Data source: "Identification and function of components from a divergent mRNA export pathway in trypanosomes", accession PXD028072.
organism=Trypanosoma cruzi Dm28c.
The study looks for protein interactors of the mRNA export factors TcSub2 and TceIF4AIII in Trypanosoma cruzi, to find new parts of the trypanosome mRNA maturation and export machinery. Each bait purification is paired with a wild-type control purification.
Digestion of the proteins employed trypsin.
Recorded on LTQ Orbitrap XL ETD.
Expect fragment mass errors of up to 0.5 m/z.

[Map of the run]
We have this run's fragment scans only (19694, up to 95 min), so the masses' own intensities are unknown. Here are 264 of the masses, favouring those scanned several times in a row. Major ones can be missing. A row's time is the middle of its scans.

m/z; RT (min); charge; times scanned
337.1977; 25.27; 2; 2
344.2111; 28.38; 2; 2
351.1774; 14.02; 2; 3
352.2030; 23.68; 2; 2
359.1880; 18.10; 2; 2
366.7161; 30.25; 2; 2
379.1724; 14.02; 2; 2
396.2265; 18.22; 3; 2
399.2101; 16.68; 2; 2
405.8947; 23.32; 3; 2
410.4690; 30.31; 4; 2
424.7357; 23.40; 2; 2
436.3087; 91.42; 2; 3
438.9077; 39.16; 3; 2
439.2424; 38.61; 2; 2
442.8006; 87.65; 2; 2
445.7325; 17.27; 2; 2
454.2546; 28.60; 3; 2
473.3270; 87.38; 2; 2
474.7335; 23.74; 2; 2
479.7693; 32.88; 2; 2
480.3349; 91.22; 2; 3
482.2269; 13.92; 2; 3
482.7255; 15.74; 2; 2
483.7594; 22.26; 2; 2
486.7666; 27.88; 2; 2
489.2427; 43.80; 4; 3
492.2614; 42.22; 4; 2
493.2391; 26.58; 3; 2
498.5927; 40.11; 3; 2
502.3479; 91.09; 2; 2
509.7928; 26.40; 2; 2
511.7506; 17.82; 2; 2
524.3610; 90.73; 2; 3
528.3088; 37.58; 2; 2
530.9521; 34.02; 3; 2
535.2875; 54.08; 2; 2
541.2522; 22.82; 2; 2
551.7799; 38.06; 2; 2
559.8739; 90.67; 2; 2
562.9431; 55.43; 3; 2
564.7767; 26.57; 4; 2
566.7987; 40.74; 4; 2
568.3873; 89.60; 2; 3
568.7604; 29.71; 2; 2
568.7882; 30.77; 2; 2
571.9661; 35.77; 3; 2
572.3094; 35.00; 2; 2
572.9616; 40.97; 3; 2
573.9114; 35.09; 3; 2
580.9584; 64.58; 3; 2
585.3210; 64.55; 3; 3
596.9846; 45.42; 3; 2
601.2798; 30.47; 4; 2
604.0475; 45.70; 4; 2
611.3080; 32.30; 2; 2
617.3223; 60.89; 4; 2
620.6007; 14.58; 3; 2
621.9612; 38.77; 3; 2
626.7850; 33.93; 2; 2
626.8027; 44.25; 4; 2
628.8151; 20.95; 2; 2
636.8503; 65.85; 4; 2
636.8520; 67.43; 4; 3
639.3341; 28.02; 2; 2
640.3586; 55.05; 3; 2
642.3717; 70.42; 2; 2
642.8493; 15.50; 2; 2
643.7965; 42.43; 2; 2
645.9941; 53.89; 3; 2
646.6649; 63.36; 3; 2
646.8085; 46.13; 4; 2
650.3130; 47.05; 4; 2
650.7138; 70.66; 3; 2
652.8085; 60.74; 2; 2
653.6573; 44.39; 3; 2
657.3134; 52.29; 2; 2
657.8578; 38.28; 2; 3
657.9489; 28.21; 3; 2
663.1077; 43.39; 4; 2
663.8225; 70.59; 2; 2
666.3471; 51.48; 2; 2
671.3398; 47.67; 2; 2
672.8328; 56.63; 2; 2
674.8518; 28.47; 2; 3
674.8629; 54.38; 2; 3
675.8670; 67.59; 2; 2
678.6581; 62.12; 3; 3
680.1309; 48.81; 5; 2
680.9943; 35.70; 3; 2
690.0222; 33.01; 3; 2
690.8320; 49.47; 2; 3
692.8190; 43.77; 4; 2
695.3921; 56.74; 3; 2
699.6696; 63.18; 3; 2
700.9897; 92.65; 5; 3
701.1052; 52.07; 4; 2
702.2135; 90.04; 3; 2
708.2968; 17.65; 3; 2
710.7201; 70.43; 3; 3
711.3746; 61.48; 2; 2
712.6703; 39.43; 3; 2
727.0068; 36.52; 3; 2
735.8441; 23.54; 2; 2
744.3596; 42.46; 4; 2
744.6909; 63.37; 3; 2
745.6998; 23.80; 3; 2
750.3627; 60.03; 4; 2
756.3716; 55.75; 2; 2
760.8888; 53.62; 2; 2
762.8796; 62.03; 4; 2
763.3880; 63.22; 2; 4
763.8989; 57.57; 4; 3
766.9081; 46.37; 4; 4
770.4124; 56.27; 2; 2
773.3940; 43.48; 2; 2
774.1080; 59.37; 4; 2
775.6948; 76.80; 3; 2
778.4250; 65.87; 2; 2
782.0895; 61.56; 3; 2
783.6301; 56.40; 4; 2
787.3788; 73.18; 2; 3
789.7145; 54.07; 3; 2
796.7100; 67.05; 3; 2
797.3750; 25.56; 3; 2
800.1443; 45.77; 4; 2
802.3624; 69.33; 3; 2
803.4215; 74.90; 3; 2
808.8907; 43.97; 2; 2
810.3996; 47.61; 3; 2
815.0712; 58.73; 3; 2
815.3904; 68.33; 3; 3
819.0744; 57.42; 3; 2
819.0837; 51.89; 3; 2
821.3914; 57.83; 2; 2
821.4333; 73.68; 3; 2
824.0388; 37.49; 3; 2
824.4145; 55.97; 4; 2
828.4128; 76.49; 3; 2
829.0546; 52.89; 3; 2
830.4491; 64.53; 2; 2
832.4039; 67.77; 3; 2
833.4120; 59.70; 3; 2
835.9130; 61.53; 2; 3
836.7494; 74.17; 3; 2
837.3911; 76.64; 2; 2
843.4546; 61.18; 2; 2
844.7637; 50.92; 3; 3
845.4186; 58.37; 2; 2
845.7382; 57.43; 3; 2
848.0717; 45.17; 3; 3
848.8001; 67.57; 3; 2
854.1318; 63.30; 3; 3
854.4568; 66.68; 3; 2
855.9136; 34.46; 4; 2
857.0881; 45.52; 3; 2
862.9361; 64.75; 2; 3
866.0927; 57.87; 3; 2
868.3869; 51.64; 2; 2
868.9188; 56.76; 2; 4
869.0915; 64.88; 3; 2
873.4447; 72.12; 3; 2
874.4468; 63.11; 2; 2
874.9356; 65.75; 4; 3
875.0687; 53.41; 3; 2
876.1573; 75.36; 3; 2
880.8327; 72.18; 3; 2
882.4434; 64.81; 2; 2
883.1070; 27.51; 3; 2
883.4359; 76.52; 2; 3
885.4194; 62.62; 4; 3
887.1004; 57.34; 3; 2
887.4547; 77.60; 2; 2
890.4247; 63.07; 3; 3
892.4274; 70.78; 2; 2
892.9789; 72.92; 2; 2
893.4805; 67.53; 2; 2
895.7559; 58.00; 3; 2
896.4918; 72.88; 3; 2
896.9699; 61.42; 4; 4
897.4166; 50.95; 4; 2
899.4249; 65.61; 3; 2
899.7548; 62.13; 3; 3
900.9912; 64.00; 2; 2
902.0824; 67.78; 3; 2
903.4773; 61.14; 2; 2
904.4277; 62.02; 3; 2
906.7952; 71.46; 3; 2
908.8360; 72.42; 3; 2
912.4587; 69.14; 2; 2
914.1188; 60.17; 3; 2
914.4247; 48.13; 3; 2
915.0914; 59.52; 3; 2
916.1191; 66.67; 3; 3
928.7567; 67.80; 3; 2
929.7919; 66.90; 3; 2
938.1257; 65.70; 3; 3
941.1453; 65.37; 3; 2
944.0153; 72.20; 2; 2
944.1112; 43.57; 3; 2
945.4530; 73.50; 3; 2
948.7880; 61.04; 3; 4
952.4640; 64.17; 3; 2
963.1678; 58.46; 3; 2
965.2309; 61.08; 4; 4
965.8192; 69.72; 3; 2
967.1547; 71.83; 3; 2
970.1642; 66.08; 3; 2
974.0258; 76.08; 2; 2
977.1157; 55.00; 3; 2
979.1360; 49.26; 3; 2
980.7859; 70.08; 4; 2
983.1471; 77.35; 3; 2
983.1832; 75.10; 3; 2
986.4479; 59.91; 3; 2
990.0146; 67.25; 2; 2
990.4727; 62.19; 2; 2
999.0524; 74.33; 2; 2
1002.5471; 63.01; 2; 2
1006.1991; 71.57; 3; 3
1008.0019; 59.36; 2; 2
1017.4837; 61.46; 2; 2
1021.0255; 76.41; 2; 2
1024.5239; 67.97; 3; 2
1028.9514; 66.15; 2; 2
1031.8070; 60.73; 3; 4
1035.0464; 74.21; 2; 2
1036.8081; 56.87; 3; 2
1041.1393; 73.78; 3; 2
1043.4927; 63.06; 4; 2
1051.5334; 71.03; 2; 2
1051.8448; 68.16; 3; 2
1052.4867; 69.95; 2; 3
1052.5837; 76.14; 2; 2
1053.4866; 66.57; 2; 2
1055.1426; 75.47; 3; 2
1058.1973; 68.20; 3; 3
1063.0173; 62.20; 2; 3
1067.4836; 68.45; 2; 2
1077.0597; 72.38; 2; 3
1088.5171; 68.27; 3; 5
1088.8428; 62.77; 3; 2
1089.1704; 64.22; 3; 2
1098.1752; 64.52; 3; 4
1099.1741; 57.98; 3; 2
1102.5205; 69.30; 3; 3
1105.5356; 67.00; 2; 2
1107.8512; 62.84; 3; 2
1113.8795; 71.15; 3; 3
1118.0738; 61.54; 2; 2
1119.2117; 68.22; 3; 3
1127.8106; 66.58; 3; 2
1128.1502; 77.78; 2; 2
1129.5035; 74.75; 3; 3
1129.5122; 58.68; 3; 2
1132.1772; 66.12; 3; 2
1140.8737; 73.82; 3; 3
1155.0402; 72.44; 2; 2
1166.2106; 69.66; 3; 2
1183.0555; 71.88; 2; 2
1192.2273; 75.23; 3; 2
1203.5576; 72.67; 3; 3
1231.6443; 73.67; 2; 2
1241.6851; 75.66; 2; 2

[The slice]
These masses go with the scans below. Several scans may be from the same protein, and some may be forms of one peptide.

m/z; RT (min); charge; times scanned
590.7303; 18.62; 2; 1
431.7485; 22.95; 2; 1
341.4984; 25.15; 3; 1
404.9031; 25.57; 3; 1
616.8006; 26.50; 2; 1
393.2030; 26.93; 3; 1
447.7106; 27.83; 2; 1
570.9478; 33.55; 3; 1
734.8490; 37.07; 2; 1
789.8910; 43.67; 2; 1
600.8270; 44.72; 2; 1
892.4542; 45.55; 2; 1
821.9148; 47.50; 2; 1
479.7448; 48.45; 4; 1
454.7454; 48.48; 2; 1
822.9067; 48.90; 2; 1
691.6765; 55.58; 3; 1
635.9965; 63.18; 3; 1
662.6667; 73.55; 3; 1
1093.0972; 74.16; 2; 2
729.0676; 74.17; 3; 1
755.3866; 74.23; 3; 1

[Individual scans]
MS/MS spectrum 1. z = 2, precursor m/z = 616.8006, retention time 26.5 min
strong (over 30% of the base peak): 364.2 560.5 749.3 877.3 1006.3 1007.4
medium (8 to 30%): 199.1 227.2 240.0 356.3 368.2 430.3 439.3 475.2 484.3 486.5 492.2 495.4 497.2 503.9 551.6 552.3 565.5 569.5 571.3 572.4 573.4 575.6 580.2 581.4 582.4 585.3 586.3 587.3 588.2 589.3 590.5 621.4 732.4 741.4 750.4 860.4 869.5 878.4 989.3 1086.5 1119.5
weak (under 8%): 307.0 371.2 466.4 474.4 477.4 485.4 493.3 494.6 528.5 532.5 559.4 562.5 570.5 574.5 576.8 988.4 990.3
Call: ILEQQEQGC(+57.02)K
How sure: very high
Explained peaks:
199.1 → a2
227.2 → b2
307.0 → y2
356.3 → b3
364.2 → y3
439.3 → y7 2+
466.4 → b4-H2O
475.2 → y4-NH3
484.3 → b4
485.4 → b4 13C
492.2 → y4
493.3 → y4 13C
503.9 → y8 2+
560.5 → y9 2+
621.4 → y5
732.4 → y6-NH3
741.4 → b6
749.3 → y6
750.4 → y6 13C
860.4 → y7-NH3
869.5 → b7
877.3 → y7
878.4 → y7 13C
988.4 → y8-H2O
1006.3 → y8
1007.4 → y8 13C
1086.5 → b9
1119.5 → y9

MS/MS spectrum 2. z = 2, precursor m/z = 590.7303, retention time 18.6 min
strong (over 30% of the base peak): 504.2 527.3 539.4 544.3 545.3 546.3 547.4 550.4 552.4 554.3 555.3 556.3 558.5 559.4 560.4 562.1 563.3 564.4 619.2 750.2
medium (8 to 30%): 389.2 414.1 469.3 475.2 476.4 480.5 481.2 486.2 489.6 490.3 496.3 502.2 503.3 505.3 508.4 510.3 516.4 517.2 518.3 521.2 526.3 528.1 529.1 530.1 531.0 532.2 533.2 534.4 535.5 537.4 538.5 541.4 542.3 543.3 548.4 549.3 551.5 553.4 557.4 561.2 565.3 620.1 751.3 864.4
Call: SDNNMDDNQK
How sure: very high
Explained peaks:
389.2 → y3
414.1 → b4-NH3
504.2 → y4
505.3 → y4 13C
547.4 → y9 2+
562.1 → b5
619.2 → y5
620.1 → y5 13C
750.2 → y6
751.3 → y6 13C
864.4 → y7

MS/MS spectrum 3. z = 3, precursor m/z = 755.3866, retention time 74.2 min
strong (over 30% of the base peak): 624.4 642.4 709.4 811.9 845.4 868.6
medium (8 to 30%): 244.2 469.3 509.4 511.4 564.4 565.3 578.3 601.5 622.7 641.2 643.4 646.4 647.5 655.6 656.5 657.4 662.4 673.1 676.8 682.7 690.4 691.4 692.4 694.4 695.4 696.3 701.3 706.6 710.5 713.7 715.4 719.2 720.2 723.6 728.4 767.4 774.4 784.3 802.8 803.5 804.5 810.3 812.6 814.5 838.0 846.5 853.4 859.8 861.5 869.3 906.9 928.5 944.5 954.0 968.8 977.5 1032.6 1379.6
Call: SIQSLIPFFADTVAQGETDPK
How sure: high
Explained peaks:
244.2 → y2
511.4 → b5-H2O
601.5 → b11-H2O 2+
624.4 → b6-H2O
642.4 → b6
643.4 → b6 13C
646.4 → y6
647.5 → y6 13C
774.4 → y7
810.3 → b15 2+
811.9 → y15 2+
845.4 → y8
846.5 → y8 13C
868.6 → y16 2+
944.5 → y9
968.8 → y18 2+
1032.6 → y19 2+

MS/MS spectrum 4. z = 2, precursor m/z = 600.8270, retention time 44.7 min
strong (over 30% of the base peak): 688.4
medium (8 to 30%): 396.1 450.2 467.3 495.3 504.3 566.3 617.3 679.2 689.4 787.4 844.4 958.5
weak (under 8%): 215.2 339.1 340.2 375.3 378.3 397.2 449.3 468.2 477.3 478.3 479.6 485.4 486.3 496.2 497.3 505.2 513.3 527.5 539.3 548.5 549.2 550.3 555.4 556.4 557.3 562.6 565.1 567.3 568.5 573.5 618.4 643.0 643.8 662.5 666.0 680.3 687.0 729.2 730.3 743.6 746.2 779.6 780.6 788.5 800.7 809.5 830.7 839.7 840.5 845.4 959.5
Call: ELNGVAIEVEK
How sure: very high
Explained peaks:
215.2 → a2
339.1 → b3-H2O
375.3 → y3
396.1 → b4-H2O
486.3 → y4-H2O
495.3 → b5-H2O
504.3 → y4
505.2 → y4 13C
513.3 → b5
566.3 → b6-H2O
617.3 → y5
618.4 → y5 13C
679.2 → b7-H2O
688.4 → y6
689.4 → y6 13C
787.4 → y7
788.5 → y7 13C
809.5 → b8-NH3
844.4 → y8
845.4 → y8 13C
958.5 → y9
959.5 → y9 13C

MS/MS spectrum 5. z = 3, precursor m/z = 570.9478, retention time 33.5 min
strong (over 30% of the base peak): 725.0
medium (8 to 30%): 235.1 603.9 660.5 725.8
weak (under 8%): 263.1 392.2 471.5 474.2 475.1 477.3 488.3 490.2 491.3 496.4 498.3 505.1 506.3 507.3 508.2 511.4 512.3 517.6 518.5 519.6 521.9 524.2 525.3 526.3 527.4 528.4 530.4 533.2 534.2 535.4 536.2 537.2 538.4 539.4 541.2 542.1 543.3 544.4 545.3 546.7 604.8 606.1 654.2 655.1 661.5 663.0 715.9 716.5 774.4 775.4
Call: YVELTASTEEERQR
How sure: very high
Explained peaks:
235.1 → a2
263.1 → b2
392.2 → b3
517.6 → y8 2+
603.9 → y10 2+
606.1 → b5
660.5 → y11 2+
725.0 → y12 2+
774.4 → y13 2+

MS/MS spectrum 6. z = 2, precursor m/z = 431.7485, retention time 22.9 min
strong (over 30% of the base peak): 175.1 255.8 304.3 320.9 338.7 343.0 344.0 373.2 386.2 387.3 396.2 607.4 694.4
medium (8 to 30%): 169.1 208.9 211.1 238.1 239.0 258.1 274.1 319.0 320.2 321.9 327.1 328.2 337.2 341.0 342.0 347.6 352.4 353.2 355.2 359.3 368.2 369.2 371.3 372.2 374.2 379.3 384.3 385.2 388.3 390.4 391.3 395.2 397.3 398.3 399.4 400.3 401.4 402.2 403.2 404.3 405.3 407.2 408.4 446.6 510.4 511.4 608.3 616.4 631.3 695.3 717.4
Call: APSPHVVR
How sure: very high
Explained peaks:
169.1 → b2
175.1 → y1
238.1 → b3-H2O
255.8 → y4 2+
274.1 → y2
304.3 → y5 2+
355.2 → y3-H2O
373.2 → y3
396.2 → y7 2+
510.4 → y4
511.4 → y4 13C
607.4 → y5
608.3 → y5 13C
694.4 → y6
695.3 → y6 13C

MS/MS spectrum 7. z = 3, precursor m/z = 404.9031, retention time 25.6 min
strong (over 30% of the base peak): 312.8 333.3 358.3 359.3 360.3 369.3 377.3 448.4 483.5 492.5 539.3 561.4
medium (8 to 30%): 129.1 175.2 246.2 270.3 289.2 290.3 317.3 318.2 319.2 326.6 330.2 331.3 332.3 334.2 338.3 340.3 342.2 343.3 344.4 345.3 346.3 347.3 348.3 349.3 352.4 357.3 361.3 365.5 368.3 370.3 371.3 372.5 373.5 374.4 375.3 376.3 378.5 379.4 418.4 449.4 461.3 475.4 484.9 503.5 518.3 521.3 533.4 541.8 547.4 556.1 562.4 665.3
Call: no peptide assigned

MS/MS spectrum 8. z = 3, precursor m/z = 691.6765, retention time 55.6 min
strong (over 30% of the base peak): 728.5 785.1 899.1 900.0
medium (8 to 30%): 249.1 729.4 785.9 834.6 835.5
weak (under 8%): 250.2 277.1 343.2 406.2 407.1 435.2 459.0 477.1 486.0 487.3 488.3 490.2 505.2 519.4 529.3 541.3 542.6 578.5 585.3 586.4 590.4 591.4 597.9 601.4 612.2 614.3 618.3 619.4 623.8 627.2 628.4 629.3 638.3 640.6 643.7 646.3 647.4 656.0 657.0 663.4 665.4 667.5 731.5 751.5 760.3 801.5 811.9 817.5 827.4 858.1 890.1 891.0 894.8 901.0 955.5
Call: YIEVLPSTMYDRDAIMR
How sure: very high
Explained peaks:
249.1 → a2
277.1 → b2
406.2 → b3
407.1 → b3 13C
505.2 → b4
618.3 → b5
619.4 → b5 13C
728.5 → y12 2+
785.1 → y13 2+
834.6 → y14 2+
890.1 → y15-H2O 2+
899.1 → y15 2+

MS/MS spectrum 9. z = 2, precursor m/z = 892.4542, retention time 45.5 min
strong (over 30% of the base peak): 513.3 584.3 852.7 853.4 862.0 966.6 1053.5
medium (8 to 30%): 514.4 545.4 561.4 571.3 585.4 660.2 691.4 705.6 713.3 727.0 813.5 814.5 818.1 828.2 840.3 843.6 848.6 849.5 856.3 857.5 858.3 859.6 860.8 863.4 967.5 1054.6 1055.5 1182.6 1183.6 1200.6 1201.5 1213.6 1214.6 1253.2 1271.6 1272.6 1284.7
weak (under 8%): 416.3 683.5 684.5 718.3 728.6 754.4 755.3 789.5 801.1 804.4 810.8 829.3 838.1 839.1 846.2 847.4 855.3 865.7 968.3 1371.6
Call: LVEASAC(+57.02)SPDAVAPGALR
How sure: very high
Explained peaks:
416.3 → y4
513.3 → y5
514.4 → y5 13C
571.3 → b6
584.3 → y6
585.4 → y6 13C
683.5 → y7
713.3 → b7-H2O
754.4 → y8
966.6 → y10
967.5 → y10 13C
1053.5 → y11
1182.6 → b12-H2O
1200.6 → b12
1201.5 → b12 13C
1213.6 → y12
1214.6 → y12 13C
1271.6 → b13
1272.6 → b13 13C
1284.7 → y13
1371.6 → y14

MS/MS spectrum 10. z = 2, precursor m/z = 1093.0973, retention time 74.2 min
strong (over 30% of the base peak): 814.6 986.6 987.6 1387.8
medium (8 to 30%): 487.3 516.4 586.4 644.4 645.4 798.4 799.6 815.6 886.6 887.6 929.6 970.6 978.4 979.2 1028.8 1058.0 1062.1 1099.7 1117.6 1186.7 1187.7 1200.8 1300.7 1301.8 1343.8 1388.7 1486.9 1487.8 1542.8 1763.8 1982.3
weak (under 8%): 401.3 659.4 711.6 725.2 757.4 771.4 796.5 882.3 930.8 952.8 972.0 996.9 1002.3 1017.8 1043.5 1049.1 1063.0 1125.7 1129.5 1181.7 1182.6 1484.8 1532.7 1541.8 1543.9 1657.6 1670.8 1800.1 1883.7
Call: IVPIFEVSNVTGDGIQDLIR
How sure: very high
Explained peaks:
401.3 → y3
516.4 → y4
644.4 → y5
757.4 → y6
796.5 → y7-H2O
798.4 → b7
799.6 → y15-H2O 2+
814.6 → y7
815.6 → y7 13C
882.3 → y16 2+
929.6 → y8
930.8 → y8 13C
986.6 → y9
1181.7 → b11-H2O
1186.7 → y11
1187.7 → y11 13C
1300.7 → y12
1301.8 → y12 13C
1343.8 → a13
1387.8 → y13
1388.7 → y13 13C
1486.9 → y14
1487.8 → y14 13C
1541.8 → b15

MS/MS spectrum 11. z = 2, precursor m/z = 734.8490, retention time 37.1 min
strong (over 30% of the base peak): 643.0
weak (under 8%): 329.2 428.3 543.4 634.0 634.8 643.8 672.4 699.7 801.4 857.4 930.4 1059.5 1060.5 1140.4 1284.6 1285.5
Call: ALPQEEEEDVGPR
How sure: very high
Explained peaks:
329.2 → y3
428.3 → y4
543.4 → y5
634.0 → y11-H2O 2+
643.0 → y11 2+
699.7 → y12 2+
1059.5 → y9
1060.5 → y9 13C

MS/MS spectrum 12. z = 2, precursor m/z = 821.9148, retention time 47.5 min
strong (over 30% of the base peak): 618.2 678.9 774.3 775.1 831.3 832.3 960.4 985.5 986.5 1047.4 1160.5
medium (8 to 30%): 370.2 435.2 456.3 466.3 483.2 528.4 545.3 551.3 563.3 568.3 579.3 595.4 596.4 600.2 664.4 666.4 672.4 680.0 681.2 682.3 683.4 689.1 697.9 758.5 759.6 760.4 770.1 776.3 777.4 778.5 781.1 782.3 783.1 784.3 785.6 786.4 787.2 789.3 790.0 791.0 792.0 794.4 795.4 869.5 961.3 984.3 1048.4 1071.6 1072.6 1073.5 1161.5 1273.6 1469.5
Call: LANALLSEGPNQMER
How sure: very high
Explained peaks:
370.2 → b4
435.2 → y3
466.3 → b5-NH3
483.2 → b5
563.3 → y4
568.3 → a6
579.3 → b6-NH3
596.4 → b6
666.4 → b7-NH3
774.3 → y6
794.4 → b8-H2O
795.4 → b8-NH3
831.3 → y7
832.3 → y7 13C
869.5 → b9
960.4 → y8
961.3 → y8 13C
1047.4 → y9
1048.4 → y9 13C
1160.5 → y10
1161.5 → y10 13C
1273.6 → y11

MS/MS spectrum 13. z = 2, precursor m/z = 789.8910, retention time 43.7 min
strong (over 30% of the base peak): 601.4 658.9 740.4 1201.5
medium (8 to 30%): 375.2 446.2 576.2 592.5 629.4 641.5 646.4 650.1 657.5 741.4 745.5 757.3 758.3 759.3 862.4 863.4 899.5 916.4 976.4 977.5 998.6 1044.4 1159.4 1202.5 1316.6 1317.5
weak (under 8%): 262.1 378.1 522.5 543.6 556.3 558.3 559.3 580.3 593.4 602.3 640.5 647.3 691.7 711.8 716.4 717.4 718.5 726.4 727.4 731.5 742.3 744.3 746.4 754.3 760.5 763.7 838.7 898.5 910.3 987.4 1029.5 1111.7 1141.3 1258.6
Call: YVDPQNSESLALSR
How sure: very high
Explained peaks:
262.1 → y2
375.2 → y3
378.1 → b3
446.2 → y4
559.3 → y5
601.4 → y11 2+
646.4 → y6
647.3 → y6 13C
658.9 → y12 2+
757.3 → y7-H2O
862.4 → y8
863.4 → y8 13C
916.4 → b8-NH3
976.4 → y9
977.5 → y9 13C
1201.5 → y11
1202.5 → y11 13C
1316.6 → y12

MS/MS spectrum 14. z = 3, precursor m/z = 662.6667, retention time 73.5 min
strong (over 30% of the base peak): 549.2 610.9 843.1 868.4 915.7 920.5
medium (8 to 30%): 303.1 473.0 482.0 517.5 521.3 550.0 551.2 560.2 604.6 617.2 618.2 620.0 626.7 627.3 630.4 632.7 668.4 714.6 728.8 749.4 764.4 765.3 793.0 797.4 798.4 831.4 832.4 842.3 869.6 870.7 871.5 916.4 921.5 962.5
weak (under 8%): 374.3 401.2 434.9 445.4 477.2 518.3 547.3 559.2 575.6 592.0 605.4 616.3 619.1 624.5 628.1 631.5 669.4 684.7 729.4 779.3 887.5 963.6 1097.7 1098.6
Call: GVPYAATEESIAEFFAGVK
How sure: very high
Explained peaks:
303.1 → y3
374.3 → y4
434.9 → y8 2+
521.3 → y5
559.2 → b6
668.4 → y6
669.4 → y6 13C
714.6 → y13 2+
779.3 → y7-H2O
797.4 → y7
798.4 → y7 13C
842.3 → b16 2+
868.4 → y8
869.6 → y8 13C
915.7 → y17 2+
920.5 → b18 2+

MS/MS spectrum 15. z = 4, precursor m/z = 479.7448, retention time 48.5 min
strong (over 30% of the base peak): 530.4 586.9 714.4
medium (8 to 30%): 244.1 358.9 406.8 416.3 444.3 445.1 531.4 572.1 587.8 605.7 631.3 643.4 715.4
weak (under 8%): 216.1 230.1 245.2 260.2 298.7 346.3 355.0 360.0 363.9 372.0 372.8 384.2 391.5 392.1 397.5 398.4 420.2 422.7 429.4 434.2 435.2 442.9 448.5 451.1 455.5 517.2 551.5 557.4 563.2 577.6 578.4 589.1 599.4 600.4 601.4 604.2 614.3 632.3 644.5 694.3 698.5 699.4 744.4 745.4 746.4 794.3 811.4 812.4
Call: unknown

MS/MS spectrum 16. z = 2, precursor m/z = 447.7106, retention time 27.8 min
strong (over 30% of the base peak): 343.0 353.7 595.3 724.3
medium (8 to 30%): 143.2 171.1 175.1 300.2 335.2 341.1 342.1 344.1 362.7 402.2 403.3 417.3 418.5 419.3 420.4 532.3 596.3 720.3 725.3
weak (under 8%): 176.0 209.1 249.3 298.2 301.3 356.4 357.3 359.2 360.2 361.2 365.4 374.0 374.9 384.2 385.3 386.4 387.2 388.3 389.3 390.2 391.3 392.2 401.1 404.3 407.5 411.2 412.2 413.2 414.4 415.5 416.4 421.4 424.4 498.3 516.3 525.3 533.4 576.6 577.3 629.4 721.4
Call: AVEPYC(+57.02)R
How sure: very high
Explained peaks:
143.2 → a2
171.1 → b2
175.1 → y1
300.2 → b3
335.2 → y2
353.7 → y5-H2O 2+
362.7 → y5 2+
498.3 → y3
532.3 → a5
595.3 → y4
596.3 → y4 13C
720.3 → b6
721.4 → b6 13C
724.3 → y5
725.3 → y5 13C

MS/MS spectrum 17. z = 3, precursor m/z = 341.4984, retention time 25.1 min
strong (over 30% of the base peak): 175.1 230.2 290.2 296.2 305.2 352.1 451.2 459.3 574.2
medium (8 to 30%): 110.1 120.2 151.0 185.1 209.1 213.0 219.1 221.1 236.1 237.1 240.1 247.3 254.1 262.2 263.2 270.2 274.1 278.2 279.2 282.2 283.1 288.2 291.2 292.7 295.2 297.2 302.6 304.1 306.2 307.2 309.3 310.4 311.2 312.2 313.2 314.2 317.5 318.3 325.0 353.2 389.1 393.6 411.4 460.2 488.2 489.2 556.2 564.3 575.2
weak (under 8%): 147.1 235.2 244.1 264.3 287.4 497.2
Call: HVDPDHFR
How sure: low
Explained peaks:
110.1 → imm. H
175.1 → y1
209.1 → a2
219.1 → b2-H2O
230.2 → y3 2+
237.1 → b2
296.2 → y7 3+
304.1 → y2-H2O
352.1 → b3
353.2 → b3 13C
393.6 → y6 2+
459.3 → y3
460.2 → y3 13C
564.3 → b5
574.2 → y4
575.2 → y4 13C

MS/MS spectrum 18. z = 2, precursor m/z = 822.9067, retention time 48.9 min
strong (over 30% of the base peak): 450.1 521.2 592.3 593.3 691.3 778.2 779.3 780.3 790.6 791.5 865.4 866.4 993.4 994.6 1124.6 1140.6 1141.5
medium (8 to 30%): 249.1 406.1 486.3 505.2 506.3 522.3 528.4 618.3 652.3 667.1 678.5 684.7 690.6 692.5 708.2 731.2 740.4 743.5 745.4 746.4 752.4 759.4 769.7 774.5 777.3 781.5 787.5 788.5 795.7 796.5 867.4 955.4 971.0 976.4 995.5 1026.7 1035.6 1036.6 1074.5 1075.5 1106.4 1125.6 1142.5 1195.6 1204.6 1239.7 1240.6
Call: YIEVFQSSVAAM(+15.99)QR
How sure: very high
Explained peaks:
249.1 → a2
406.1 → b3
450.1 → y3
505.2 → b4
521.2 → y4
522.3 → y4 13C
592.3 → y5
593.3 → y5 13C
652.3 → b5
691.3 → y6
692.5 → y6 13C
752.4 → a6
778.2 → y7
779.3 → y7 13C
780.3 → b6
781.5 → b6 13C
865.4 → y8
866.4 → y8 13C
976.4 → y9-NH3
993.4 → y9
994.6 → y9 13C
1106.4 → b10-H2O
1124.6 → b10
1125.6 → b10 13C
1140.6 → y10
1141.5 → y10 13C
1195.6 → b11
1239.7 → y11

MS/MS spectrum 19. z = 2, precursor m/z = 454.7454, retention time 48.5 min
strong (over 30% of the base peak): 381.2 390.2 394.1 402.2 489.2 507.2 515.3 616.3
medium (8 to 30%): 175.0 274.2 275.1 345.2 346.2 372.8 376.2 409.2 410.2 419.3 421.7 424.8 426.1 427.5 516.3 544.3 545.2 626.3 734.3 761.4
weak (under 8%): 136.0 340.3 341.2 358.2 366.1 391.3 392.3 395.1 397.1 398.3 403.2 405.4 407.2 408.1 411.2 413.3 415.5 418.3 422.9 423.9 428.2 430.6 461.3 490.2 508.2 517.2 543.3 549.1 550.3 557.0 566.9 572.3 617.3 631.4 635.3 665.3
Call: (+42.01)-SYTIQVR
How sure: very high
Explained peaks:
136.0 → imm. Y
175.0 → y1
274.2 → y2
366.1 → a3
376.2 → b3-H2O
390.2 → y6 2+
394.1 → b3
395.1 → b3 13C
402.2 → y3
403.2 → y3 13C
489.2 → b4-H2O
490.2 → b4-H2O 13C
507.2 → b4
508.2 → b4 13C
515.3 → y4
516.3 → y4 13C
616.3 → y5
635.3 → b5
734.3 → b6
761.4 → y6-H2O

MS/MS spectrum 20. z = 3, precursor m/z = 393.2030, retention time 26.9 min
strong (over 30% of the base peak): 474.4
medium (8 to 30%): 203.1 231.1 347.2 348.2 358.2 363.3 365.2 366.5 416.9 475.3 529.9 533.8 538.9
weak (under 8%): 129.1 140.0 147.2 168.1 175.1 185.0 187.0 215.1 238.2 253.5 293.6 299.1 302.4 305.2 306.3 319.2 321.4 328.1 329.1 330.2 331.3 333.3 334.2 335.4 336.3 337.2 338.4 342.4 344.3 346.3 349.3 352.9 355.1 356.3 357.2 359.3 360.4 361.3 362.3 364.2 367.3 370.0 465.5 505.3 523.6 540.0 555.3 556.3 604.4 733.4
Call: TEDVEESIKK
How sure: very high
Explained peaks:
147.2 → y1
203.1 → a2
231.1 → b2
346.3 → b3
358.2 → y6-H2O 2+
416.9 → y7 2+
474.4 → y8 2+
529.9 → y9-H2O 2+
538.9 → y9 2+
604.4 → y5
733.4 → y6

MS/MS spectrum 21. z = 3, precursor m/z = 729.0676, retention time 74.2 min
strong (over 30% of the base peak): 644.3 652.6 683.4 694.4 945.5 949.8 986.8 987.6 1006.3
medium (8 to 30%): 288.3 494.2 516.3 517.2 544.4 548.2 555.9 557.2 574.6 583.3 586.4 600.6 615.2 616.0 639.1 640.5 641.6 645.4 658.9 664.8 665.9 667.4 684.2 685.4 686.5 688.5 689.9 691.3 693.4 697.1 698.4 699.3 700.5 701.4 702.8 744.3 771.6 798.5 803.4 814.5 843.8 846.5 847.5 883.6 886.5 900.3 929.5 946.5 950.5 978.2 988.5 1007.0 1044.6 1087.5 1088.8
Same neutral mass as scan 10, at another charge and at about the same time. The peaks in common include scan 10's b7, y4, y5, y7 and y8.
Call: IVPIFEVSNVTGDGIQDLIR
How sure: high
Explained peaks:
288.3 → y2
516.3 → y4
544.4 → y10 2+
644.3 → y5
645.4 → y5 13C
686.5 → b13 2+
694.4 → y13 2+
771.6 → b15 2+
798.5 → b7
814.5 → y7
929.5 → y8
949.8 → b18 2+
986.8 → y18 2+
1006.3 → b19 2+
1087.5 → y10

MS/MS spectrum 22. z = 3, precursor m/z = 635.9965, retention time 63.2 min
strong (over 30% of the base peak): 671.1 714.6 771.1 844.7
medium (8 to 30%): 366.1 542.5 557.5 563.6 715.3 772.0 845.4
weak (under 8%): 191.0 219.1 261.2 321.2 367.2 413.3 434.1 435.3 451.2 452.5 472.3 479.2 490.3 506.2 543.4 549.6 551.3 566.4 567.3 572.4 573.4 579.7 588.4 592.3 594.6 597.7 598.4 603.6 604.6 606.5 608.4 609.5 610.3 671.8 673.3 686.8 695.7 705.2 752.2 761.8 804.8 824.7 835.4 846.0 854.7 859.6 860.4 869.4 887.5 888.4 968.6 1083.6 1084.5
Call: AFFLSAGEPVDVFIHEK
How sure: very high
Explained peaks:
219.1 → b2
366.1 → b3
367.2 → b3 13C
413.3 → y3
479.2 → b4
542.5 → y9 2+
557.5 → y15-H2O 3+
563.6 → y15 3+
566.4 → b5
671.1 → y12 2+
673.3 → y5
714.6 → y13 2+
771.1 → y14 2+
844.7 → y15 2+
869.4 → y7-H2O
887.5 → y7
1083.6 → y9
1084.5 → y9 13C

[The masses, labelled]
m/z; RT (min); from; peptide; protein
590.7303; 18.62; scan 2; SDNNMDDNQK; Putative RNA-binding protein (A0A2V2VVN6)
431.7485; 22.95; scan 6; APSPHVVR; Heterogeneous nuclear ribonucleoprotein H/F (V5BF44)
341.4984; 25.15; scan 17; HVDPDHFR (uncertain); Putative microtubule-associated protein (A0A2V2VNZ1), if the peptide is right
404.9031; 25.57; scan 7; no label; -
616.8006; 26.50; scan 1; ILEQQEQGC(+57.02)K; Heterogeneous nuclear ribonucleoprotein H/F (V5BF44)
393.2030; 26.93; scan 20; TEDVEESIKK; Heterogeneous nuclear ribonucleoprotein H/F (V5BF44)
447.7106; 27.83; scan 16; AVEPYC(+57.02)R; Putative RNA-binding protein (A0A2V2VVN6)
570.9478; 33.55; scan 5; YVELTASTEEERQR; Heterogeneous nuclear ribonucleoprotein H/F (V5BF44)
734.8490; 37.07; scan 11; ALPQEEEEDVGPR; Putative microtubule-associated protein (A0A2V2VNZ1)
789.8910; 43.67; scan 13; YVDPQNSESLALSR; GTP-binding elongation factor Tu family (V5BF52)
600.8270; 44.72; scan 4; ELNGVAIEVEK; Putative RNA-binding protein (A0A2V2VVN6)
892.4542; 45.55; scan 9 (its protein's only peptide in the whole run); LVEASAC(+57.02)SPDAVAPGALR; Structural maintenance of chromosome (SMC) family protein (V5ASI1) (rests on one peptide)
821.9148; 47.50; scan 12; LANALLSEGPNQMER; a variant or close relative of PUM-HD domain-containing protein (A0A2V2WJG8)
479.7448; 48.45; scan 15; no label; -
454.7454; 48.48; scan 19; (+42.01)-SYTIQVR; Putative RNA-binding protein (A0A2V2VVN6)
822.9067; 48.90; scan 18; YIEVFQSSVAAM(+15.99)QR; Heterogeneous nuclear ribonucleoprotein H/F (V5BF44)
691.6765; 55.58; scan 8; YIEVLPSTMYDRDAIMR; Heterogeneous nuclear ribonucleoprotein H/F (V5BF44)
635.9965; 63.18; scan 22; AFFLSAGEPVDVFIHEK; Putative RNA-binding protein (A0A2V2VVN6)
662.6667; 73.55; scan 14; GVPYAATEESIAEFFAGVK; Heterogeneous nuclear ribonucleoprotein H/F (V5BF44)
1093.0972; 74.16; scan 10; IVPIFEVSNVTGDGIQDLIR; GTP-binding elongation factor Tu family (V5BF52)
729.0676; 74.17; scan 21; IVPIFEVSNVTGDGIQDLIR; GTP-binding elongation factor Tu family (V5BF52)
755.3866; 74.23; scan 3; SIQSLIPFFADTVAQGETDPK; a variant or close relative of PUM-HD domain-containing protein (A0A2V2WJG8)

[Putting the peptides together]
- Scans 1, 5, 6, 8, 14, 18 and 20: 7 peptides of Heterogeneous nuclear ribonucleoprotein H/F (TCDM_07178, V5BF44). These scans cover residues 78-87, 98-121, 191-207, 311-318, 321-339 and 384-397 of its 424 residues.
- Scans 2, 4, 16, 19 and 22: 5 peptides of Putative RNA-binding protein (C4B63_9g235, A0A2V2VVN6). These scans cover residues 2-8, 82-91, 177-187, 217-233 and 288-294 of its 417 residues.
- Scans 3 and 12: 2 peptides of PUM-HD domain-containing protein (C3747_109g159, A0A2V2WJG8) or of its close relatives.
- Scans 10, 13 and 21: 2 peptides of GTP-binding elongation factor Tu family (TCDM_07197, V5BF52). These scans cover residues 234-247 and 582-601 of its 847 residues.